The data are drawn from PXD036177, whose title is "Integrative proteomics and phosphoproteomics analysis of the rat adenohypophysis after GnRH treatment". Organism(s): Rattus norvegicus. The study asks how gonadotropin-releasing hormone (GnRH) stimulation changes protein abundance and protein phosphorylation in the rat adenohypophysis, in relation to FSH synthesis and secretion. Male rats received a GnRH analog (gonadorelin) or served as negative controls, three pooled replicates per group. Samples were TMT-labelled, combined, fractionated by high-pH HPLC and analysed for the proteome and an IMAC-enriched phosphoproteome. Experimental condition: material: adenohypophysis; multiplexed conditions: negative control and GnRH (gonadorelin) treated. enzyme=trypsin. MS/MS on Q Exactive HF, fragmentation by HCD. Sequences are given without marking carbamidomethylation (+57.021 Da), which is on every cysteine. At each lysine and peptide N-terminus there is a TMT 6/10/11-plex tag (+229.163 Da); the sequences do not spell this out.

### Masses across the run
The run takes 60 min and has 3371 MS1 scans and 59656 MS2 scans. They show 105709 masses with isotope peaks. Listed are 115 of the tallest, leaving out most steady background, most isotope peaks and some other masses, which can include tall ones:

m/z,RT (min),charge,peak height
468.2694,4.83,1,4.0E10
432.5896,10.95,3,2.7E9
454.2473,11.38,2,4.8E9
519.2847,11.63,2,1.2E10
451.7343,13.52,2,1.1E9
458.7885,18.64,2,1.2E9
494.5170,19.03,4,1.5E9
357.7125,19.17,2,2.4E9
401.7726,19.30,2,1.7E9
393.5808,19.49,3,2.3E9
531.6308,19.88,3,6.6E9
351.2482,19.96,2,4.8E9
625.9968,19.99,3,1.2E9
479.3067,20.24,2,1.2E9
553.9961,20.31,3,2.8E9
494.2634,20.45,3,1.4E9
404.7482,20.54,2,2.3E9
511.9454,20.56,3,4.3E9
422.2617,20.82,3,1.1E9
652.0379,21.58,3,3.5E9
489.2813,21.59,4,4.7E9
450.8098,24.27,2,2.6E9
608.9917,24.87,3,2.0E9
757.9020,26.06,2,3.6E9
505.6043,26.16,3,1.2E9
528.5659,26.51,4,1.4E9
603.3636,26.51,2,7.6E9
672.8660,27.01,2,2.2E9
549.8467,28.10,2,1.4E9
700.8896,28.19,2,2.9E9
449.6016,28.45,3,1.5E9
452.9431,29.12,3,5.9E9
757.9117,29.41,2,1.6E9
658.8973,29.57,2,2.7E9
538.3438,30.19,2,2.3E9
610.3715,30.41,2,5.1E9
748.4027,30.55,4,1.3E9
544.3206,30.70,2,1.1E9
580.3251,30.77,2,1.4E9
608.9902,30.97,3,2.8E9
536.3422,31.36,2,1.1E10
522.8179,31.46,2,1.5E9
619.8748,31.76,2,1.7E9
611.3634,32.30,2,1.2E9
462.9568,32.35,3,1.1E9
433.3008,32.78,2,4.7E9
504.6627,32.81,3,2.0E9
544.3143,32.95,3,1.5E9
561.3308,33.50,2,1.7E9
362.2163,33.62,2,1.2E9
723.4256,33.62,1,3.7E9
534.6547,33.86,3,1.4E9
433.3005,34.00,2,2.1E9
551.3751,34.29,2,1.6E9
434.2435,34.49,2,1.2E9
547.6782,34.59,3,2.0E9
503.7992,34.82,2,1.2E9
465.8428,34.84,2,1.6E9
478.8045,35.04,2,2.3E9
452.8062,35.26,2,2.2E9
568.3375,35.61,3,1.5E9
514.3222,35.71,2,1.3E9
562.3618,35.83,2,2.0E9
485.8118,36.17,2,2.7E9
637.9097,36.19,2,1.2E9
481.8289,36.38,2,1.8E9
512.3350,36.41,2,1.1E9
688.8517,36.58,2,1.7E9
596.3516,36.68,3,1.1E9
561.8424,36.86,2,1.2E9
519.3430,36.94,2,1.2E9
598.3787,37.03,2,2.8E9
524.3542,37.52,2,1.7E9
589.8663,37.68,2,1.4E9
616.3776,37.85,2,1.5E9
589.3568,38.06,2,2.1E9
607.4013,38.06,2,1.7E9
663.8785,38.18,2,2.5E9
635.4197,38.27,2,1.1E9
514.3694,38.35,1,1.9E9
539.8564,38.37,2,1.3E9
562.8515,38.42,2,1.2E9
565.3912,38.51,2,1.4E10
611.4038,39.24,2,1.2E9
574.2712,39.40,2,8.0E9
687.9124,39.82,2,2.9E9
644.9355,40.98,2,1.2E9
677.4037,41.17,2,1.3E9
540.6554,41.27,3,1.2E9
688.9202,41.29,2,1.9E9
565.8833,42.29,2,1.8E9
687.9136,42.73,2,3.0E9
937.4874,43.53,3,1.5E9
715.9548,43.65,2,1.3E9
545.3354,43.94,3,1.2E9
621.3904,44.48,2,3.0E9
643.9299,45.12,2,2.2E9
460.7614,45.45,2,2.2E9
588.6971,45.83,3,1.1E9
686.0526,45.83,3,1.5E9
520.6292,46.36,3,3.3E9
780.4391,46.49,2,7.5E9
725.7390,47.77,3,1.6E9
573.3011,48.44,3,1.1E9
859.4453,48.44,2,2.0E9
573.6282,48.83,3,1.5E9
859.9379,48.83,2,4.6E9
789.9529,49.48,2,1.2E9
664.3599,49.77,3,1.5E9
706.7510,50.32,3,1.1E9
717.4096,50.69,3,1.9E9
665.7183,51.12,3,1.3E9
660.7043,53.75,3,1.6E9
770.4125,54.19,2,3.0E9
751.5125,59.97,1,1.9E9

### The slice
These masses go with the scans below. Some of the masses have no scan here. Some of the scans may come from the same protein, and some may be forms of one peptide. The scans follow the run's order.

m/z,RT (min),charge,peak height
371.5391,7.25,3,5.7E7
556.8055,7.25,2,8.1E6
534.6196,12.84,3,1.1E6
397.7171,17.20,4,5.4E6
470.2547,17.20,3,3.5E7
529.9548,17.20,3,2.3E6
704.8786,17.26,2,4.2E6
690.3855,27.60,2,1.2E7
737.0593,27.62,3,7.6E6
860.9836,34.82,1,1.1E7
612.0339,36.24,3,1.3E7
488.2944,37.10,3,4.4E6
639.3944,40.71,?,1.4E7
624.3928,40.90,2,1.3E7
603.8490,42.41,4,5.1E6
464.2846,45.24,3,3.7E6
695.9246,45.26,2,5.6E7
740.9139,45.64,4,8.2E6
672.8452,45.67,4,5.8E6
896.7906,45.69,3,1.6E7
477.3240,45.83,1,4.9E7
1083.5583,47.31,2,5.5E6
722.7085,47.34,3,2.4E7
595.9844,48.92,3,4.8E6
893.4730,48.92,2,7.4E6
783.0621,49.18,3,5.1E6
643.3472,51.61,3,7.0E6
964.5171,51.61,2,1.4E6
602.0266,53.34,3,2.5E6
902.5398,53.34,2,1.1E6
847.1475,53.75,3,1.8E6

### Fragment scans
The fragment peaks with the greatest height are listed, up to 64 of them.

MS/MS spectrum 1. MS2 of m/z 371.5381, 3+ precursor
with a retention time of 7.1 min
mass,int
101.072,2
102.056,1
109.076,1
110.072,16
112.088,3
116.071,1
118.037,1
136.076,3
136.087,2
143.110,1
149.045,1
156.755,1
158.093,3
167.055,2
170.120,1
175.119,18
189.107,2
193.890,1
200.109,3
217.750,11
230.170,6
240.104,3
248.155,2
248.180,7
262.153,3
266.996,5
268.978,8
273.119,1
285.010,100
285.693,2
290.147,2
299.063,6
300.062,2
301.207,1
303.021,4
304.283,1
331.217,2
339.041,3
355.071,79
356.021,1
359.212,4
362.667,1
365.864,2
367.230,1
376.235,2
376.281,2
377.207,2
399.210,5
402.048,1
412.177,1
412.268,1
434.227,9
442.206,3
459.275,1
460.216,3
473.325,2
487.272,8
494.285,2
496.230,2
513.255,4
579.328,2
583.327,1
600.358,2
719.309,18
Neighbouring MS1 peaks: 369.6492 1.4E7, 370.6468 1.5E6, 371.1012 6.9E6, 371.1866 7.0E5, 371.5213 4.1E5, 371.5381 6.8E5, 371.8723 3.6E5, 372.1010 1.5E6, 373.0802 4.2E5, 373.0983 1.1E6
ID: EQLNHSR (99%)
Protein: Mitochondrial potassium channel (Ccdc51, Q5PPN7)
Ions assigned: [(101.072, "imm Q"), (102.056, "imm E"), (110.072, "imm H"), (112.088, "imm R-NH3"), (158.093, "y1-NH3"), (175.119, "y1"), (200.109, "y3^2+"), (230.170, "whole tag"), (262.153, "y2"), (331.217, "a1"), (359.212, "b1"), (365.864, "prec-NH3^3+"), (399.210, "y3"), (459.275, "a2"), (487.272, "b2"), (496.230, "y4-NH3"), (513.255, "y4"), (583.327, "b3-NH3"), (600.358, "b3")]

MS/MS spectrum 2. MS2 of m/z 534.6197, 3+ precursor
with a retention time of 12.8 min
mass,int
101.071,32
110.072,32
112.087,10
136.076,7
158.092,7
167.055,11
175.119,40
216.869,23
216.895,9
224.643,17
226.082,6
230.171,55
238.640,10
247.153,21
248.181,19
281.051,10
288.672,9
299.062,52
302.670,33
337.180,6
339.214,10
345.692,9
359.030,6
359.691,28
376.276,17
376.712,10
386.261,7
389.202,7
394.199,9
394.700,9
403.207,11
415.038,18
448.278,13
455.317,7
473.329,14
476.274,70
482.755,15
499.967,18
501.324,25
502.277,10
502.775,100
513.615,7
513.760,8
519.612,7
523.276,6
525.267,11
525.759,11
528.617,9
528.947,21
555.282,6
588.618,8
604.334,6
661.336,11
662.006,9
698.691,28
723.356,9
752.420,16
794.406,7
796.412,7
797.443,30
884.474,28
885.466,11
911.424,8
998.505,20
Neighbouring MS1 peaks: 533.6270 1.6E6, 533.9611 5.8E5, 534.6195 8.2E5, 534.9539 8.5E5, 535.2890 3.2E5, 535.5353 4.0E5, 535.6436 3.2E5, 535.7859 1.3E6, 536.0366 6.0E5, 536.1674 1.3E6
ID: TWSNSRGEGK plus a sodium ion in place of a proton (+21.982 Da), site not determined (30%)
Protein: Replication protein A subunit (Rpa1, Q7TP21), if the peptide is right
Ions assigned: [(112.087, "imm R-NH3"), (230.171, "whole tag"), (376.276, "y1"), (528.617, "prec-H2O^3+"), (528.947, "prec-NH3^3+"), (604.334, "b3"), (797.443, "y5"), (884.474, "y6"), (998.505, "y7")]

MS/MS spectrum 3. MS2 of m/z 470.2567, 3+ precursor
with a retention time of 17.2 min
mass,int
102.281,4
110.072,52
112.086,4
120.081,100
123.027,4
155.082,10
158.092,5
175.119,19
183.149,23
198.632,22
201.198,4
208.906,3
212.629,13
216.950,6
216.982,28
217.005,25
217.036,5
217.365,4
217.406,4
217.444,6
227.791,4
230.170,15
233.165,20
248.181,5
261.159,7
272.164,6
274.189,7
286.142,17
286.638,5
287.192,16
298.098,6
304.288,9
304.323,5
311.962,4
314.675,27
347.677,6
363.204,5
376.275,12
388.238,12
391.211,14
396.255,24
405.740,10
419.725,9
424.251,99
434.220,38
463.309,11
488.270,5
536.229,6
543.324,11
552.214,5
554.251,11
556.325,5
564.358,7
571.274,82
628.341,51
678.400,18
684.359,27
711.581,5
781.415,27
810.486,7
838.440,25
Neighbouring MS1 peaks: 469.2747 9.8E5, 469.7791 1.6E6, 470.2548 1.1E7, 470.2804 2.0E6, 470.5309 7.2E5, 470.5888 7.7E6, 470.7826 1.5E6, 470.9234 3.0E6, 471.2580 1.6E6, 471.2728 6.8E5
ID: GHFGPIHCVR (99%)
Protein: Serine-threonine kinase receptor-associated protein (Strap, Q5XIG8)
Ions assigned: [(110.072, "imm H"), (112.086, "imm R-NH3"), (120.081, "imm F"), (155.082, "int GP"), (158.092, "y1-NH3"), (175.119, "y1"), (212.629, "b2^2+"), (230.170, "whole tag"), (274.189, "y2"), (286.142, "y4^2+"), (287.192, "b1"), (298.098, "int HC"), (314.675, "b4^2+"), (363.204, "b5^2+"), (391.211, "y6^2+"), (396.255, "a2"), (419.725, "y7^2+"), (424.251, "b2"), (434.220, "y3"), (488.270, "b7^2+"), (543.324, "a3"), (554.251, "y4-NH3"), (571.274, "y4"), (628.341, "b4"), (684.359, "y5"), (781.415, "y6"), (838.440, "y7")]

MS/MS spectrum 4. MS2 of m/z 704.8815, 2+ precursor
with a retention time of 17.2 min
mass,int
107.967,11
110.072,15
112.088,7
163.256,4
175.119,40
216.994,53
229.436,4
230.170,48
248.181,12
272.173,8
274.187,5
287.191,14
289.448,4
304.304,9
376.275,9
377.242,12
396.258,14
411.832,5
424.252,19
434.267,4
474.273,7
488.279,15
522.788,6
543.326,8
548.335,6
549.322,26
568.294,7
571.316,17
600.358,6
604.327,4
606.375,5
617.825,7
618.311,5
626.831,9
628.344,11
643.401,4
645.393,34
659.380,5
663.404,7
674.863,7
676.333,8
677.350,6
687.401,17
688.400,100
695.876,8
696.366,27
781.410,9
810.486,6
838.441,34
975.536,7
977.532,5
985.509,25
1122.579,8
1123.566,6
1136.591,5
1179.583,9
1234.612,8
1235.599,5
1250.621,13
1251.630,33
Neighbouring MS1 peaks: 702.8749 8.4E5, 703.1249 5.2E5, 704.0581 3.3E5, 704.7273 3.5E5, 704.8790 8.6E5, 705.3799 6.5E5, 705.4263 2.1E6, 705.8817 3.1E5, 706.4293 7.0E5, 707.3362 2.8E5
The same neutral mass as scan 3, at another charge and at about the same time. Shared peaks include that scan's b1, b2, b4, b7^2+, y1, y2, y6 and y7.
ID: GHFGPIHCVR (99%)
Protein: Serine-threonine kinase receptor-associated protein (Strap, Q5XIG8)
Ions assigned: [(110.072, "imm H"), (112.088, "imm R-NH3"), (175.119, "y1"), (230.170, "whole tag"), (274.187, "y2"), (287.191, "b1"), (396.258, "a2"), (424.252, "b2"), (488.279, "b7^2+"), (543.326, "a3"), (568.294, "b8^2+"), (571.316, "b3"), (617.825, "b9^2+"), (628.344, "b4"), (695.876, "prec-H2O^2+"), (696.366, "prec-NH3^2+"), (781.410, "y6"), (838.441, "y7"), (975.536, "b7"), (985.509, "y8"), (1122.579, "y9"), (1234.612, "b9")]

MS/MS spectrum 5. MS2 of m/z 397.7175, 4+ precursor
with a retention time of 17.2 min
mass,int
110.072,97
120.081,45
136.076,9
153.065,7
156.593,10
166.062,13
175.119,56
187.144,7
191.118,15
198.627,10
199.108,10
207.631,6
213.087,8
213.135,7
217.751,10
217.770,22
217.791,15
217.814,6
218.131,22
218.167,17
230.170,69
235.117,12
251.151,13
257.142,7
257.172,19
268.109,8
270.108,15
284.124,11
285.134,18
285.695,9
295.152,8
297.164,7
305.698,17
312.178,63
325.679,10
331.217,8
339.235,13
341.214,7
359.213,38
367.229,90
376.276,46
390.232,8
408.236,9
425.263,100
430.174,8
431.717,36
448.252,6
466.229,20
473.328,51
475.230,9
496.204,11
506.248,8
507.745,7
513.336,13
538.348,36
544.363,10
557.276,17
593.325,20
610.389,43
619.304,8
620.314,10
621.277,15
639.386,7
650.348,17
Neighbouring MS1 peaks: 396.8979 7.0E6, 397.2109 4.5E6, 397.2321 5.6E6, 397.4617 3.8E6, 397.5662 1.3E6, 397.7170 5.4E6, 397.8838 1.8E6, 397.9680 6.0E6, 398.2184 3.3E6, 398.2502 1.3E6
ID: HPEGPDSTILHR (99%)
Protein: Formylglycine-generating enzyme (Sumf1, A6IBK9)
Ions assigned: [(110.072, "imm H"), (156.593, "y2^2+"), (175.119, "y1"), (213.087, "int PD"), (213.135, "y3^2+"), (230.170, "whole tag"), (251.151, "int LH"), (270.108, "int GPD"), (284.124, "int PEG"), (295.152, "y2-NH3"), (297.164, "b3^2+"), (312.178, "y2"), (325.679, "b4^2+"), (339.235, "a1"), (367.229, "b1"), (408.236, "y3-NH3"), (425.263, "y3"), (431.717, "b6^2+"), (466.229, "b7-H2O^2+"), (475.230, "b7^2+"), (496.204, "int PEGPD"), (538.348, "y4"), (593.325, "b3"), (639.386, "y5"), (650.348, "b4")]

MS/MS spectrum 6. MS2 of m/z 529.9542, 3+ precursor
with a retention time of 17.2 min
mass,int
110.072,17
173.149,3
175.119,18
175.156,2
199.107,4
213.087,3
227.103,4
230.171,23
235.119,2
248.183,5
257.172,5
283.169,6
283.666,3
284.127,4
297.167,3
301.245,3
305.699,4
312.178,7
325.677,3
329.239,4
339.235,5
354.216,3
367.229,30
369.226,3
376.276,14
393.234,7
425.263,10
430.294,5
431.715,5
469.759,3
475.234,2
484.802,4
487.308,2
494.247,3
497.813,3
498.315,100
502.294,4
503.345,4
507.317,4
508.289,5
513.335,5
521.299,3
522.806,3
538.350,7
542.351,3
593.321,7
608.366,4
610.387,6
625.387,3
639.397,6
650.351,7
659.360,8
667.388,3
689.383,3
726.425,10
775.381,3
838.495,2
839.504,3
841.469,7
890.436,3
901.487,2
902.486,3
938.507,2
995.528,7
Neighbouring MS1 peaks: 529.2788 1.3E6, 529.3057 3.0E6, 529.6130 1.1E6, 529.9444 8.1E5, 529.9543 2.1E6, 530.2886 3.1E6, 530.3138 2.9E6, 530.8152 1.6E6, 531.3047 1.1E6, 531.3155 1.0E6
The same neutral mass as scan 5, at another charge and at about the same time. The peaks in common include scan 5's b4^2+, b6^2+, b7^2+, y1, y2, y3, y4 and y5.
ID: HPEGPDSTILHR (99%)
Protein: Formylglycine-generating enzyme (Sumf1, A6IBK9)
Ions assigned: [(110.072, "imm H"), (175.119, "y1"), (230.171, "whole tag"), (284.127, "int PEG"), (297.167, "b3^2+"), (312.178, "y2"), (325.677, "b4^2+"), (339.235, "a1"), (367.229, "b1"), (425.263, "y3"), (431.715, "b6^2+"), (469.759, "y8^2+"), (475.234, "b7^2+"), (538.350, "y4"), (593.321, "b3"), (639.397, "y5"), (650.351, "b4"), (726.425, "y6"), (938.507, "y8"), (995.528, "y9")]

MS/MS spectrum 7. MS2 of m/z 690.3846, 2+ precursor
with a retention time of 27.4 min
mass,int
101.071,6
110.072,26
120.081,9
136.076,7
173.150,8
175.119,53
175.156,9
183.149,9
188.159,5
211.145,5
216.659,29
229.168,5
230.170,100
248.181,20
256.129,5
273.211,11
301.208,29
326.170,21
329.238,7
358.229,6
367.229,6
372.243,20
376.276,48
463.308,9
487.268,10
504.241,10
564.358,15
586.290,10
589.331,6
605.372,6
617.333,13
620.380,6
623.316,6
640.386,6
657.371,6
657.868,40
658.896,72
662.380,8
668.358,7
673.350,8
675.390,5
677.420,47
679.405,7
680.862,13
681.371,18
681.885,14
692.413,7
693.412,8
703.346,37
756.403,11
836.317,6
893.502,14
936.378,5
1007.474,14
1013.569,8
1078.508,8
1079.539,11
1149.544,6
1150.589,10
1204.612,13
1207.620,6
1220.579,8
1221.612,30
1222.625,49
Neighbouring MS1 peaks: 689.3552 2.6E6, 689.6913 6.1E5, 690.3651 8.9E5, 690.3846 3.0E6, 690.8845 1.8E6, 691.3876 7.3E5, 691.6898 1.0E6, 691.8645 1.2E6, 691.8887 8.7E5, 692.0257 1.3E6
ID: AGETDGPFK (99%)
Protein: Mannose-P-dolichol utilization defect 1 protein (Mpdu1, A6HFS6)
Ions assigned: [(120.081, "imm F"), (230.170, "whole tag"), (273.211, "a1"), (301.208, "b1"), (358.229, "b2"), (376.276, "y1"), (487.268, "b3"), (677.420, "y4"), (681.371, "prec-H2O^2+"), (703.346, "b5"), (893.502, "y6")]

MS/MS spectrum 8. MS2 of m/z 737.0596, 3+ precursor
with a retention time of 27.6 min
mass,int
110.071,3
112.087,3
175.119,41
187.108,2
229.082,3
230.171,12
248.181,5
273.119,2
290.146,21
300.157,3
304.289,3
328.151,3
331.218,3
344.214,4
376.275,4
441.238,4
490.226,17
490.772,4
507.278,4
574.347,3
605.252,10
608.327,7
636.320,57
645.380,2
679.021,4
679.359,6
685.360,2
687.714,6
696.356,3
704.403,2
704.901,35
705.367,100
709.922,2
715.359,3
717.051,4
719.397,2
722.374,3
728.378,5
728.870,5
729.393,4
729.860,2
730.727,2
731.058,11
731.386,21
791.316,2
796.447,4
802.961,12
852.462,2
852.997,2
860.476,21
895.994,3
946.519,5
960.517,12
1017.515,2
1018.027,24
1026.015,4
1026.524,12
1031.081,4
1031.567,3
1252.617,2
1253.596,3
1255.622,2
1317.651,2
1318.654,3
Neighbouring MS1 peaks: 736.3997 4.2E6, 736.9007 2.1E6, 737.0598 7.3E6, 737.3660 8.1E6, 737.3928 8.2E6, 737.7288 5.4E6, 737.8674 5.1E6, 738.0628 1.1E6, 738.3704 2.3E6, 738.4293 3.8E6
ID: unassigned

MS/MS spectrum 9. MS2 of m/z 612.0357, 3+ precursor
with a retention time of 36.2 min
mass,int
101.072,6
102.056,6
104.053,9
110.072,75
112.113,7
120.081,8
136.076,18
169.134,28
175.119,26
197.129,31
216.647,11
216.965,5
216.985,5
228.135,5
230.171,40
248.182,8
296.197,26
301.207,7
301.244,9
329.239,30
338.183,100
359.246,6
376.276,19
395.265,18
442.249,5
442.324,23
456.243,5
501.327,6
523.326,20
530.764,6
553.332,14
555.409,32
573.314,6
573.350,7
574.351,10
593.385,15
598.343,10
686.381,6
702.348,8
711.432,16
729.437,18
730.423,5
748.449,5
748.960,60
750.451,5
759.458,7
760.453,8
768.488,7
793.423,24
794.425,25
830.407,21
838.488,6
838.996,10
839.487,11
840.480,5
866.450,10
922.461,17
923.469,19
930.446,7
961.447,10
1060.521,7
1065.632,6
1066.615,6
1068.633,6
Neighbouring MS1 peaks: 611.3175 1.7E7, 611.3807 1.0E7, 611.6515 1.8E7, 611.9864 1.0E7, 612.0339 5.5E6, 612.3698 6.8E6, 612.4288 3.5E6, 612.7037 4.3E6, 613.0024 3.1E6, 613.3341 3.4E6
ID: ATVIDVKPVDYR (99%)
Protein: Replication protein A subunit (Rpa1, Q7TP21)
Ions assigned: [(136.076, "imm Y"), (175.119, "y1"), (230.171, "whole tag"), (301.207, "b1"), (338.183, "y2"), (501.327, "b3"), (553.332, "y7^2+"), (593.385, "b7^2+"), (711.432, "b5-H2O"), (729.437, "b5"), (748.960, "b10^2+")]

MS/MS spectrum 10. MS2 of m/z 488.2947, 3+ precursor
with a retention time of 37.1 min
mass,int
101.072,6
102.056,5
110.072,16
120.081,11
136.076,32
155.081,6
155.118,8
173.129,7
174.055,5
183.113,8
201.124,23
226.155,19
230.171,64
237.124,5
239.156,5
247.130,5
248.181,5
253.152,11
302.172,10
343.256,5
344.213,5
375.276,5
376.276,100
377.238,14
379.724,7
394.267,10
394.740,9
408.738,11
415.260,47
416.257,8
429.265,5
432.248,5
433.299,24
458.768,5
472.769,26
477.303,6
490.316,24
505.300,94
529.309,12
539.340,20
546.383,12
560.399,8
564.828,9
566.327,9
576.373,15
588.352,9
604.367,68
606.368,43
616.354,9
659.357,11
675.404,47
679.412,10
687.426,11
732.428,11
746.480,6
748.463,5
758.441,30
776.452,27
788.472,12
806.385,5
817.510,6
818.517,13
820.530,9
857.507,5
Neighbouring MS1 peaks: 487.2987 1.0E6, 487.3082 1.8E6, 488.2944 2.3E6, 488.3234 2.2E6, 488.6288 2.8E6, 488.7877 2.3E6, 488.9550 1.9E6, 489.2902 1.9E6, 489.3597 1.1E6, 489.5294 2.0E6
ID: FQVAT[Dehydrated]VTEK (55%); else FQVATVT[Dehydrated]EK (10%)
Protein: Proteasome subunit beta type-4 (Psmb4, G3V8U9), if the peptide is right
Ions assigned, assuming the first: [(101.072, "imm Q"), (102.056, "imm E"), (120.081, "imm F"), (155.081, "int AT[Dehydrated]"), (155.118, "int T[Dehydrated]V-CO"), (173.129, "int VT-CO"), (183.113, "int T[Dehydrated]V"), (201.124, "int VT"), (230.171, "whole tag"), (344.213, "y4-H2O^2+"), (376.276, "y1"), (377.238, "b1"), (394.740, "y5^2+"), (477.303, "a2"), (505.300, "b2"), (576.373, "a3"), (588.352, "y3-H2O"), (604.367, "b3"), (606.368, "y3"), (675.404, "b4"), (687.426, "y4-H2O"), (758.441, "b5"), (788.472, "y5"), (857.507, "b6")]

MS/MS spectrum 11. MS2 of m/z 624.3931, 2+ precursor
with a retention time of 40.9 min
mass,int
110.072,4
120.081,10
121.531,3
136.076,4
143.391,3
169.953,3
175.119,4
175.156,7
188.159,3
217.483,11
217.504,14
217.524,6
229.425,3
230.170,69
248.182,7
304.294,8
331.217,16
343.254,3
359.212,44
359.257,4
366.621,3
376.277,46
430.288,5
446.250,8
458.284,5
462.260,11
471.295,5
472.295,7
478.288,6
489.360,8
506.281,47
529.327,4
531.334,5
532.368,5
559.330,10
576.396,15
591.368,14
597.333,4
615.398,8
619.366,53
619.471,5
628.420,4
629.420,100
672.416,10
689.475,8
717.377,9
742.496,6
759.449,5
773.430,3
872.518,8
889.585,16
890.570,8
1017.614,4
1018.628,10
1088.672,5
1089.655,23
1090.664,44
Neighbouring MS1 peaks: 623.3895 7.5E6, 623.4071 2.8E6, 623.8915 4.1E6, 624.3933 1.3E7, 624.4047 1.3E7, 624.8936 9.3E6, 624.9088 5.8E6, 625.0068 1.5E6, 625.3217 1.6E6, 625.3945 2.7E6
ID: EFIPGVK (85%)
Protein: Uncharacterized protein RGD1307930_predicted (Paip2b, A6IAQ2)
Ions assigned: [(120.081, "imm F"), (230.170, "whole tag"), (331.217, "a1"), (359.212, "b1"), (376.277, "y1"), (478.288, "a2"), (506.281, "b2"), (532.368, "y3"), (591.368, "a3"), (615.398, "prec-H2O^2+"), (619.366, "b3"), (629.420, "y4"), (742.496, "y5"), (773.430, "b5"), (872.518, "b6"), (889.585, "y6")]

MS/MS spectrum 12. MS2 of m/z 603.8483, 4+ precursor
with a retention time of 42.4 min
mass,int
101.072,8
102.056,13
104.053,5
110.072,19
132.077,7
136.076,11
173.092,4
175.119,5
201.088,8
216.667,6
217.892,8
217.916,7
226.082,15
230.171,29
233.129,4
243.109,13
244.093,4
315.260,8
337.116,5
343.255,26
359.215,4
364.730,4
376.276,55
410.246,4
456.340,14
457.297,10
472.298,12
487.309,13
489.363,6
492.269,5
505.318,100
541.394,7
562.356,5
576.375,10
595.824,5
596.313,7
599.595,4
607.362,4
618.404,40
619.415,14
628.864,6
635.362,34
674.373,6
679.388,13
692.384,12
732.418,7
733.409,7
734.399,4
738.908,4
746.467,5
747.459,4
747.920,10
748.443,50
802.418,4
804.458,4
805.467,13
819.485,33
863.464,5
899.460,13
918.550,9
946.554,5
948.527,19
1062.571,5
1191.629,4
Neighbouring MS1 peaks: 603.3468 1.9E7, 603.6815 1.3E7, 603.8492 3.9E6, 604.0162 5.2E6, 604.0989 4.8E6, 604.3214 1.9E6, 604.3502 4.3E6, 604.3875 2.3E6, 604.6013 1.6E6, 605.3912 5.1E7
ID: FDVTLLHTKPEVAAQER (99%)
Protein: Advillin (Avil, Q9WU06)
Ions assigned: [(101.072, "imm Q"), (102.056, "imm E"), (110.072, "imm H"), (175.119, "y1"), (230.171, "whole tag"), (492.269, "b2"), (505.318, "b9^3+"), (599.595, "prec-NH3^4+"), (628.864, "y9^2+"), (674.373, "b4-H2O"), (679.388, "y10^2+"), (692.384, "b4"), (738.908, "y11-H2O^2+"), (747.920, "y11^2+"), (802.418, "y7"), (804.458, "y12^2+"), (805.467, "b5"), (899.460, "y8"), (918.550, "b6"), (946.554, "b13-H2O^2+")]
Probably co-isolated: ELYLAENQIEK (3+, m/z 603.35): y1 376.276, b2 472.298, y3 618.404, b3 635.362, y4 746.467, b4 748.443, b5 819.485, b6 948.527, b7 1062.571

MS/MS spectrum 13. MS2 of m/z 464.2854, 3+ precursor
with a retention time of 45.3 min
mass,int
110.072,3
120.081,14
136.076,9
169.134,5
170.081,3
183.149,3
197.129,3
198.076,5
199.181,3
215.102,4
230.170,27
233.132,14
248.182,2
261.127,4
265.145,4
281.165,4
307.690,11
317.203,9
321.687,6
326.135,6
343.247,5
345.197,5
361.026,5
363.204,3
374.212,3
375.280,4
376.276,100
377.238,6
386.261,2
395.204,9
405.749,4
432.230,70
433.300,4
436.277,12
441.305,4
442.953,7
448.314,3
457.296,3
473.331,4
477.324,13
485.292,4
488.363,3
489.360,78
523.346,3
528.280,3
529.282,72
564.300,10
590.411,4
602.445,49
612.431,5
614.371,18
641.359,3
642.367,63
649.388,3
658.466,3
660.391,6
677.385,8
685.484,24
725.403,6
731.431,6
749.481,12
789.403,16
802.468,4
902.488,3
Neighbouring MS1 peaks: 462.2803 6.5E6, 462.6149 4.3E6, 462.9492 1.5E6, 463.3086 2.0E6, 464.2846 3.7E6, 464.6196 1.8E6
ID: SDPIM[Oxidation]LLK (99%)
Protein: Pyruvate dehydrogenase E1 component subunit alpha, somatic form, mitochondrial (Pdha1, P26284)
Ions assigned: [(230.170, "whole tag"), (233.132, "int IM[Oxidation]-CO"), (261.127, "int IM[Oxidation]"), (317.203, "b1"), (374.212, "int IM[Oxidation]L"), (376.276, "y1"), (432.230, "b2"), (442.953, "prec-CH4SO^3+"), (489.360, "y2"), (529.282, "b3"), (602.445, "y3"), (614.371, "a4"), (642.367, "b4"), (685.484, "y4-CH4SO"), (725.403, "b5-CH4SO"), (749.481, "y4"), (789.403, "b5"), (902.488, "b6")]

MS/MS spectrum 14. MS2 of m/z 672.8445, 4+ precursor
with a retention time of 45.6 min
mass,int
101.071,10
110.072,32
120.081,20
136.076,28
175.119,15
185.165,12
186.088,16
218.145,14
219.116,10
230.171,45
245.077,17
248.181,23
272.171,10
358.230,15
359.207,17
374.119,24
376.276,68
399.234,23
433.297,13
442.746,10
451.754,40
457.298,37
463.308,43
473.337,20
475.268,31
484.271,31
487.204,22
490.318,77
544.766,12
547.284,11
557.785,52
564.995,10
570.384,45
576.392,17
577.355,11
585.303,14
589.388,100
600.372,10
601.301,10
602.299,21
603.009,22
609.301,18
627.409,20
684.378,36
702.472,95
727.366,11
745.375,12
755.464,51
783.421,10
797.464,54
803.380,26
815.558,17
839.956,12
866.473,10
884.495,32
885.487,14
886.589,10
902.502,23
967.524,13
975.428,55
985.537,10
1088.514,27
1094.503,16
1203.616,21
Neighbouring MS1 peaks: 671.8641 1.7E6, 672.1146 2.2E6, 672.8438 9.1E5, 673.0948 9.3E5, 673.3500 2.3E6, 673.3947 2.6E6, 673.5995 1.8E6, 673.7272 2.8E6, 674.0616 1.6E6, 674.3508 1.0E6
ID: QVLGQM[Oxidation]VIDEELLGDGHSYSPR (99%)
Protein: Proteasome subunit beta type-4 (Psmb4, G3V8U9)
Ions assigned: [(101.071, "imm Q"), (110.072, "imm H"), (136.076, "imm Y"), (175.119, "y1"), (230.171, "whole tag"), (272.171, "y2"), (358.230, "b1"), (359.207, "y3"), (374.119, "int DEE"), (457.298, "b2"), (487.204, "int IDEE"), (544.766, "y10^2+"), (570.384, "b3"), (601.301, "y11^2+"), (609.301, "y5"), (627.409, "b4"), (755.464, "b5"), (803.380, "y7"), (884.495, "b6-H2O"), (885.487, "b6-NH3"), (902.502, "b6"), (975.428, "y9"), (1088.514, "y10")]

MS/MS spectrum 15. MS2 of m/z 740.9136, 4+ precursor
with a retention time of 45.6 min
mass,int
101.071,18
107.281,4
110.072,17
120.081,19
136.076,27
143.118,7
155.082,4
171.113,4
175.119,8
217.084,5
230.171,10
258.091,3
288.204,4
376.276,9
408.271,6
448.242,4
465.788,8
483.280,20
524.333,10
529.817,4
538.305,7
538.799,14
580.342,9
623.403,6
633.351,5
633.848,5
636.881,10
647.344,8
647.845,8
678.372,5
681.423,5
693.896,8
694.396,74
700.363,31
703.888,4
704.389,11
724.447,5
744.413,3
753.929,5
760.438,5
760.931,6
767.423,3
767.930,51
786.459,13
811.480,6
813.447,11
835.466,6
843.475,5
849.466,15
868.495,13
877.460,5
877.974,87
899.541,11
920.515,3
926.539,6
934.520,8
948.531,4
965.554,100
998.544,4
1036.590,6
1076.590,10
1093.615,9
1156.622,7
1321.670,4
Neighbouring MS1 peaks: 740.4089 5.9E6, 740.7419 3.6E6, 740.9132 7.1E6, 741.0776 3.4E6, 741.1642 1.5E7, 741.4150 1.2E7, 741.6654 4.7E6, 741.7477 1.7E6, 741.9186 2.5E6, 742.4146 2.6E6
ID: LKDDQTLDFYGIQPGSTVHVLR (99%)
Protein: Ubiquitin-like 7 (Ubl7, A0A8I5ZWS3)
Ions assigned: [(101.071, "imm Q"), (110.072, "imm H"), (120.081, "imm F"), (136.076, "imm Y"), (143.118, "int GI-CO"), (155.082, "int PG"), (171.113, "int GI"), (175.119, "y1"), (230.171, "whole tag"), (288.204, "y2"), (408.271, "b3^2+"), (465.788, "b4^2+"), (483.280, "y9^2+"), (524.333, "y4"), (529.817, "b5^2+"), (538.305, "y10-H2O^2+"), (538.799, "y10-NH3^2+"), (580.342, "b6^2+"), (623.403, "y5"), (636.881, "b7^2+"), (694.396, "b8^2+"), (724.447, "y6"), (767.930, "b9^2+"), (811.480, "y7"), (849.466, "b10^2+"), (868.495, "y8"), (877.974, "b11^2+"), (934.520, "b12^2+"), (948.531, "y9-NH3"), (965.554, "y9"), (998.544, "b13^2+"), (1076.590, "y10-NH3"), (1093.615, "y10")]
Probably co-isolated: LGGTVELPCHLLPPTTER (3+, m/z 740.41): y6 700.363, b6 786.459, y7 813.447, b7 899.541, b9 1156.622

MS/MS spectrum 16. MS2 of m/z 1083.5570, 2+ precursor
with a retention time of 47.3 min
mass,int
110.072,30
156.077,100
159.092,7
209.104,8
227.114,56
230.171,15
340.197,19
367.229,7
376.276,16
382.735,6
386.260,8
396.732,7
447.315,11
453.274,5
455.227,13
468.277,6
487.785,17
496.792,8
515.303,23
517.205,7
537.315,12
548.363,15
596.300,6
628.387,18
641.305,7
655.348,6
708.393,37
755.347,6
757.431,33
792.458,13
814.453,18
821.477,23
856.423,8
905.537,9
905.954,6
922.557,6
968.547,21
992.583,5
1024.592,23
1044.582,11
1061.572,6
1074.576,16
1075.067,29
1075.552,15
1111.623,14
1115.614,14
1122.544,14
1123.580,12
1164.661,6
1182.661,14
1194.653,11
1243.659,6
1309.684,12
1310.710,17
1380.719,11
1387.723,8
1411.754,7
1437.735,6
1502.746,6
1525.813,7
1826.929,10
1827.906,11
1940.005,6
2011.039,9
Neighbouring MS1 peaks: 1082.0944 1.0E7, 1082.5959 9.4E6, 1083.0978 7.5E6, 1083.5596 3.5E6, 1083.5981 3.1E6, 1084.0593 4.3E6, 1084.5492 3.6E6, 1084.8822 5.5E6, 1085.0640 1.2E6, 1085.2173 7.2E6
ID: GVEIEGPLSAQTNWDIAH (99%)
Protein: Proteasome subunit beta type-4 (Psmb4, G3V8U9)
Ions assigned: [(110.072, "imm H"), (156.077, "y1"), (159.092, "imm W"), (209.104, "y2-H2O"), (227.114, "y2"), (230.171, "whole tag"), (340.197, "y3"), (386.260, "b2"), (455.227, "y4"), (515.303, "b3"), (517.205, "int TNWD"), (628.387, "b4"), (641.305, "y5"), (755.347, "y6"), (757.431, "b5"), (814.453, "b6"), (1024.592, "b8"), (1111.623, "b9"), (1164.661, "b10-H2O"), (1182.661, "b10"), (1310.710, "b11"), (1411.754, "b12"), (1525.813, "b13"), (1826.929, "b15"), (1940.005, "b16"), (2011.039, "b17")]

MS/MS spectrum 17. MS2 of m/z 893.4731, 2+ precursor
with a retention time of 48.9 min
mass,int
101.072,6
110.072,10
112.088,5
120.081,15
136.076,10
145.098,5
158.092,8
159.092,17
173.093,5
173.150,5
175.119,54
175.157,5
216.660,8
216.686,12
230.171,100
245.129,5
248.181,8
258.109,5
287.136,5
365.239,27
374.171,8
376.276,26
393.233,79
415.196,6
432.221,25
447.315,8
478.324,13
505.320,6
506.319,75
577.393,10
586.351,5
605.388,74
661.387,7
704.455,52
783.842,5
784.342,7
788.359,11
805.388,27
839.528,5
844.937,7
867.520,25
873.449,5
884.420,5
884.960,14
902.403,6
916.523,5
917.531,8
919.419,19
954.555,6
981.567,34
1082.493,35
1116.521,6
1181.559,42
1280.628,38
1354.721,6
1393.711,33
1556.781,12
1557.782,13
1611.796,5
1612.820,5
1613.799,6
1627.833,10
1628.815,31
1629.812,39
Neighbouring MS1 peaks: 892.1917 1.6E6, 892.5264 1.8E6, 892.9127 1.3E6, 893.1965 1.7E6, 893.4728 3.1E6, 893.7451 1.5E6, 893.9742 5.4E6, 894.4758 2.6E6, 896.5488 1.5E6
ID: YLVVYNPFEQER (99%)
Protein: Alpha-mannosidase 2 (Man2a1, P28494)
Ions assigned: [(101.072, "imm Q"), (112.088, "imm R-NH3"), (120.081, "imm F"), (136.076, "imm Y"), (158.092, "y1-NH3"), (175.119, "y1"), (230.171, "whole tag"), (245.129, "int PF"), (258.109, "int EQ"), (287.136, "y2-NH3"), (365.239, "a1"), (374.171, "int PFE"), (393.233, "b1"), (415.196, "y3-NH3"), (432.221, "y3"), (478.324, "a2"), (506.319, "b2"), (577.393, "a3"), (605.388, "b3"), (704.455, "b4"), (788.359, "y6-NH3"), (805.388, "y6"), (839.528, "a5"), (867.520, "b5"), (884.960, "prec-NH3^2+"), (902.403, "y7-NH3"), (919.419, "y7"), (981.567, "b6"), (1082.493, "y8"), (1181.559, "y9"), (1280.628, "y10"), (1354.721, "b9"), (1393.711, "y11")]

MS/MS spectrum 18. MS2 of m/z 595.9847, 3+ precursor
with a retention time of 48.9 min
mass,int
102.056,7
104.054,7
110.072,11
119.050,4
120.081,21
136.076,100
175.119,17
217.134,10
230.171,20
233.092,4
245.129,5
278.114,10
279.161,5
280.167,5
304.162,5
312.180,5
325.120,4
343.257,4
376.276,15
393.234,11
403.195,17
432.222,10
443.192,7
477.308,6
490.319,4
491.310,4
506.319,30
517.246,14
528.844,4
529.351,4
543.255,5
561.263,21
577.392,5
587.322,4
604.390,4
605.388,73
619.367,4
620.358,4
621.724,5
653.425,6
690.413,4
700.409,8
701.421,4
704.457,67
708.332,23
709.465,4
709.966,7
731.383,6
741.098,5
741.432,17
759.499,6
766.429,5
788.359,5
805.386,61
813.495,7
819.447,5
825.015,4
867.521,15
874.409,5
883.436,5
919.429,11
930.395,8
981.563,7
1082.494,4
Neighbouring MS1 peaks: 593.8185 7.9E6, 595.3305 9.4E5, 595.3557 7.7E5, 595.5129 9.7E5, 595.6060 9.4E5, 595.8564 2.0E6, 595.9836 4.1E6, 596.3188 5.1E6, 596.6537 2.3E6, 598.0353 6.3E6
Same neutral mass as scan 17, at another charge and at about the same time. Shared peaks include scan 17's b4, b5, b6, y1, y3, y6, y7 and y8.
ID: YLVVYNPFEQER (99%)
Protein: Alpha-mannosidase 2 (Man2a1, P28494)
Ions assigned: [(102.056, "imm E"), (120.081, "imm F"), (136.076, "imm Y"), (175.119, "y1"), (217.134, "int PF-CO"), (230.171, "whole tag"), (245.129, "int PF"), (278.114, "int YN"), (304.162, "y2"), (393.234, "b1"), (403.195, "y6^2+"), (432.222, "y3"), (506.319, "b2"), (543.255, "y4-H2O"), (561.263, "y4"), (577.392, "a3"), (605.388, "b3"), (704.457, "b4"), (708.332, "y5"), (788.359, "y6-NH3"), (805.386, "y6"), (867.521, "b5"), (919.429, "y7"), (981.563, "b6"), (1082.494, "y8")]

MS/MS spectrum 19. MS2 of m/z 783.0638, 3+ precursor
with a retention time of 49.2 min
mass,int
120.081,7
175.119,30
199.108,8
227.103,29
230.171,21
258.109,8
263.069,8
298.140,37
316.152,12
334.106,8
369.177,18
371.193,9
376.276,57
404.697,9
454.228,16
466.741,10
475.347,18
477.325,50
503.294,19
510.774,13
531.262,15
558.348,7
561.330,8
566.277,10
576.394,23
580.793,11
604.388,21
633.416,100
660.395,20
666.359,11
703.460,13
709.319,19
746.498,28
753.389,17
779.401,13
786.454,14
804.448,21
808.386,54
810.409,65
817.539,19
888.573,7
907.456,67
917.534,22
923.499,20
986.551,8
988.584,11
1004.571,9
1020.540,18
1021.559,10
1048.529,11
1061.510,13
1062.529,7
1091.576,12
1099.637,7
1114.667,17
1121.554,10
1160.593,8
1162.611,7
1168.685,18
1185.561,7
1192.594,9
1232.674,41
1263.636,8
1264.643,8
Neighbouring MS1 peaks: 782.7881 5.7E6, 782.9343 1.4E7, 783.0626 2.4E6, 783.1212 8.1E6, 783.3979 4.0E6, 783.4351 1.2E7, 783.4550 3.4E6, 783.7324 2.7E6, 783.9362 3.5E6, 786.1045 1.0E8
ID: FDCGVVIAADM[Oxidation]LGSYGSLAR (99%)
Protein: Proteasome subunit beta type-4 (Psmb4, G3V8U9)
Ions assigned: [(120.081, "imm F"), (175.119, "y1"), (230.171, "whole tag"), (258.109, "int AAD"), (334.106, "int ADM[Oxidation]"), (371.193, "int IAAD"), (503.294, "y5"), (666.359, "y6"), (709.319, "b4"), (753.389, "y7"), (808.386, "b5"), (810.409, "y8"), (907.456, "b6"), (923.499, "y9"), (1020.540, "b7"), (1091.576, "b8"), (1121.554, "y11-CH4SO"), (1162.611, "b9"), (1185.561, "y11"), (1192.594, "y12-CH4SO"), (1263.636, "y13-CH4SO"), (1264.643, "y13-CH4SO 13C")]

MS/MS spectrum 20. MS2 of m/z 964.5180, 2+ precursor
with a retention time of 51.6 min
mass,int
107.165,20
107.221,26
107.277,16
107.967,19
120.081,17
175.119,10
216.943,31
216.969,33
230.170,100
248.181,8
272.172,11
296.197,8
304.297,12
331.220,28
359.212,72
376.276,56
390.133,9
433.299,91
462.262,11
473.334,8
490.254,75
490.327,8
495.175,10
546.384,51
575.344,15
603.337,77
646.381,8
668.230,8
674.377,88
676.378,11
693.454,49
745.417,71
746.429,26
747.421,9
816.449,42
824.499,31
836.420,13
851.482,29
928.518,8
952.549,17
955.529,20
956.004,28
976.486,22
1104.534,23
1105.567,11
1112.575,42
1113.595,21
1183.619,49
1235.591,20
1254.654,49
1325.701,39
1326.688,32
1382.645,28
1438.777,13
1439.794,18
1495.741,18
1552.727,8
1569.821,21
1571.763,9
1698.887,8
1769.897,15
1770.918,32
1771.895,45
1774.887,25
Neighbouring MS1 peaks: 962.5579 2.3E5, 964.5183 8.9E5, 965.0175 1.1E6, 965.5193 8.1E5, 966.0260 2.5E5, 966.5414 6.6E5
ID: EMLAAACQMFLGK (99%)
Protein: Flotillin-1 (Flot1, Q9Z1E1)
Ions assigned: [(120.081, "imm F"), (230.170, "whole tag"), (331.220, "a1"), (359.212, "b1"), (376.276, "y1"), (433.299, "y2"), (462.262, "a2"), (490.254, "b2"), (546.384, "y3"), (575.344, "a3"), (603.337, "b3"), (646.381, "a4"), (674.377, "b4"), (693.454, "y4"), (745.417, "b5"), (816.449, "b6"), (824.499, "y5"), (952.549, "y6"), (956.004, "prec-NH3^2+"), (976.486, "b7"), (1104.534, "b8"), (1112.575, "y7"), (1183.619, "y8"), (1235.591, "b9"), (1254.654, "y9"), (1325.701, "y10"), (1382.645, "b10"), (1438.777, "y11"), (1495.741, "b11"), (1569.821, "y12")]

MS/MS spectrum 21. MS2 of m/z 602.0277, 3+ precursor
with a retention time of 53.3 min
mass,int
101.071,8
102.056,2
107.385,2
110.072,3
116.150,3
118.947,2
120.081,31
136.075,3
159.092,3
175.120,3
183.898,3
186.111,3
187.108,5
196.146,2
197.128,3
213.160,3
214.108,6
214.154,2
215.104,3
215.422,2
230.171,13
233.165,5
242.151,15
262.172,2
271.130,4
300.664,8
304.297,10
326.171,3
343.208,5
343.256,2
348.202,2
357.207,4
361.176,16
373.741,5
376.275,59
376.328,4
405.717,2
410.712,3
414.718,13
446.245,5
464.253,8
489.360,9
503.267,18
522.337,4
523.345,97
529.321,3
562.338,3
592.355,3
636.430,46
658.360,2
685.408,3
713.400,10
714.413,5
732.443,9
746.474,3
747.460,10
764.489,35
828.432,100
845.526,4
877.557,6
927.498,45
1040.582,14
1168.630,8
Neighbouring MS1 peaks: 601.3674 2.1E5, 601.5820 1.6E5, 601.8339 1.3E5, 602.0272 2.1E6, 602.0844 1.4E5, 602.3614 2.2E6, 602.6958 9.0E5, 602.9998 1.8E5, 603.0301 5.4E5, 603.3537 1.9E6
ID: SEGPIDVLQIFK (99%)
Protein: Poly [ADP-ribose] polymerase (Parp4, A0A096MK99)
Ions assigned: [(101.071, "imm Q"), (102.056, "imm E"), (120.081, "imm F"), (187.108, "int DV-CO"), (213.160, "int VL"), (214.154, "int LQ-CO"), (215.104, "int DV"), (230.171, "whole tag"), (242.151, "int LQ"), (262.172, "y2^2+"), (326.171, "int PID"), (376.275, "y1"), (446.245, "b2"), (503.267, "b3"), (523.345, "y2"), (636.430, "y3"), (685.408, "a5"), (713.400, "b5"), (746.474, "y4-H2O"), (747.460, "y4-NH3"), (764.489, "y4"), (828.432, "b6"), (877.557, "y5"), (927.498, "b7"), (1040.582, "b8"), (1168.630, "b9")]

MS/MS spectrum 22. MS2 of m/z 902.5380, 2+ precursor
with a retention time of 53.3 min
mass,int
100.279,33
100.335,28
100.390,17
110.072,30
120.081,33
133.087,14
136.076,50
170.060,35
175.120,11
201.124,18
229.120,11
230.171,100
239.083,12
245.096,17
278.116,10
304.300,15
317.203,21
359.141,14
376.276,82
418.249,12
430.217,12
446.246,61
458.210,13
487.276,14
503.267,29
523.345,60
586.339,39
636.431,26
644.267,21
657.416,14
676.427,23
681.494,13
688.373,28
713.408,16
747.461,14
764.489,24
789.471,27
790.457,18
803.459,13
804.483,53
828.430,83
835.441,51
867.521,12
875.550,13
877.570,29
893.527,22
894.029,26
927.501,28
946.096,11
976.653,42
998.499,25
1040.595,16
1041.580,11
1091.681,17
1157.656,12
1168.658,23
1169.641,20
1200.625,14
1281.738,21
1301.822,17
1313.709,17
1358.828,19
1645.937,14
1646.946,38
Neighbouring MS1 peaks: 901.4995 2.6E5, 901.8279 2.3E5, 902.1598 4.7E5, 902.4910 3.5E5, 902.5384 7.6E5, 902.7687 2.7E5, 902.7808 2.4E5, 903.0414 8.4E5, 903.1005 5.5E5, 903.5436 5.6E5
Same neutral mass as scan 21, in a different charge state and at about the same time. The peaks in common include scan 21's b6, b7, b8, y1, y2, y3, y4 and y5.
ID: SEGPIDVLQIFK (99%)
Protein: Poly [ADP-ribose] polymerase (Parp4, A0A096MK99)
Ions assigned: [(120.081, "imm F"), (201.124, "int ID-CO"), (229.120, "int ID"), (230.171, "whole tag"), (317.203, "b1"), (376.276, "y1"), (418.249, "a2"), (446.246, "b2"), (503.267, "b3"), (523.345, "y2"), (636.431, "y3"), (713.408, "b5"), (747.461, "y4-NH3"), (764.489, "y4"), (828.430, "b6"), (877.570, "y5"), (893.527, "prec-H2O^2+"), (894.029, "prec-NH3^2+"), (927.501, "b7"), (976.653, "y6"), (1040.595, "b8"), (1091.681, "y7"), (1168.658, "b9"), (1281.738, "b10"), (1301.822, "y9"), (1358.828, "y10")]

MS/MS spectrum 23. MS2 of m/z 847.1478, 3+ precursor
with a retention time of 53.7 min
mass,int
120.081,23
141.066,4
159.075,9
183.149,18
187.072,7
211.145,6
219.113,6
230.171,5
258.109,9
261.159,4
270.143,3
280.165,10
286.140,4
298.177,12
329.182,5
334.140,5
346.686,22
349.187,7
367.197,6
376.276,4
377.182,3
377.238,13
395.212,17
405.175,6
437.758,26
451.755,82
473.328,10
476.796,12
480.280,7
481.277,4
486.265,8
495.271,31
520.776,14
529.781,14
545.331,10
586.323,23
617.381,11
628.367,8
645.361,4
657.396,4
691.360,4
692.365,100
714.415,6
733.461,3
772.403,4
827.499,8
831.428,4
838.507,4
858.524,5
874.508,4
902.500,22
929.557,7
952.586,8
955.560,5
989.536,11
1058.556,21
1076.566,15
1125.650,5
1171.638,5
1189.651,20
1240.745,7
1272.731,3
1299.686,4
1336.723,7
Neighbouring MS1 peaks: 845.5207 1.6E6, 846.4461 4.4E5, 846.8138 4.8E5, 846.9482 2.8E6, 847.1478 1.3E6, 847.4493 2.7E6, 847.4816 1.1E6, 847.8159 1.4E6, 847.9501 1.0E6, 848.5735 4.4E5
ID: WIQGLQETNPTLAQIPVVFR (90%)
Protein: Evolutionarily conserved signaling intermediate in Toll pathway, mitochondrial (Ecsit, Q5XIC2)
Ions assigned: [(120.081, "imm F"), (230.171, "whole tag"), (617.381, "y5"), (657.396, "b3"), (714.415, "b4"), (827.499, "b5"), (858.524, "y7"), (929.557, "y8"), (955.560, "b6"), (1240.745, "y11"), (1299.686, "b9")]

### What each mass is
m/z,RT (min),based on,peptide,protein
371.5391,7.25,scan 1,EQLNHSR,Ccdc51
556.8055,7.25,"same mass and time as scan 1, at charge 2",EQLNHSR,Ccdc51
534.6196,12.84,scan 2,TWSNSRGEGK + a sodium ion in place of a proton (+21.982 Da) (site open) (only a guess),"Rpa1, if the peptide is right"
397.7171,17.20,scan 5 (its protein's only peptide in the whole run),HPEGPDSTILHR,Sumf1 (rests on one peptide)
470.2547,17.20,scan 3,GHFGPIHCVR,Strap
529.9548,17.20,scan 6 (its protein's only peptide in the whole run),HPEGPDSTILHR,Sumf1 (rests on one peptide)
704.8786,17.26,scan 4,GHFGPIHCVR,Strap
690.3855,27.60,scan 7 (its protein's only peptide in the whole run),AGETDGPFK,Mpdu1 (rests on one peptide)
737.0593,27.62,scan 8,unlabelled,-
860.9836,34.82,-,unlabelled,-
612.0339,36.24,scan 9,ATVIDVKPVDYR,Rpa1
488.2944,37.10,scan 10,FQVAT[Dehydrated]VTEK (uncertain),"Psmb4, if the peptide is right"
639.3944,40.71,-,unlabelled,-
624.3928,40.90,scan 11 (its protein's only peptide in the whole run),EFIPGVK,Paip2b (rests on one peptide)
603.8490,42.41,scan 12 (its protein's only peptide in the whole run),FDVTLLHTKPEVAAQER,Avil (rests on one peptide)
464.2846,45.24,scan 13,SDPIM[Oxidation]LLK,Pdha1
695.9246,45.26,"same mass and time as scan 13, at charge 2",SDPIM[Oxidation]LLK,Pdha1
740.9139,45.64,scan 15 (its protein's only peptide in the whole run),LKDDQTLDFYGIQPGSTVHVLR,Ubl7 (rests on one peptide)
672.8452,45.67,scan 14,QVLGQM[Oxidation]VIDEELLGDGHSYSPR,Psmb4
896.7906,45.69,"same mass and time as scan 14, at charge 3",QVLGQM[Oxidation]VIDEELLGDGHSYSPR,Psmb4
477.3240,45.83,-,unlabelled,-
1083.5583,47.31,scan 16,GVEIEGPLSAQTNWDIAH,Psmb4
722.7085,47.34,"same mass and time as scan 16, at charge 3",GVEIEGPLSAQTNWDIAH,Psmb4
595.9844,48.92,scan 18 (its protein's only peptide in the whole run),YLVVYNPFEQER,Man2a1 (rests on one peptide)
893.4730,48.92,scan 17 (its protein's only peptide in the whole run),YLVVYNPFEQER,Man2a1 (rests on one peptide)
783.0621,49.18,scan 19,FDCGVVIAADM[Oxidation]LGSYGSLAR,Psmb4
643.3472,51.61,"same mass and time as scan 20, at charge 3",EMLAAACQMFLGK,Flot1
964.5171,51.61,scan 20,EMLAAACQMFLGK,Flot1
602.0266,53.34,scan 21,SEGPIDVLQIFK,Parp4
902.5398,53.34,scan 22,SEGPIDVLQIFK,Parp4
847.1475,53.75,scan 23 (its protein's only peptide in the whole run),WIQGLQETNPTLAQIPVVFR,Ecsit (rests on one peptide)

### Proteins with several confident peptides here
- Scans 14, 16 and 19: 3 peptides of Proteasome subunit beta type-4 (Psmb4, G3V8U9). These scans cover residues 136-155, 185-206 and 316-333 of its 339 residues. Scan 10 may belong here too.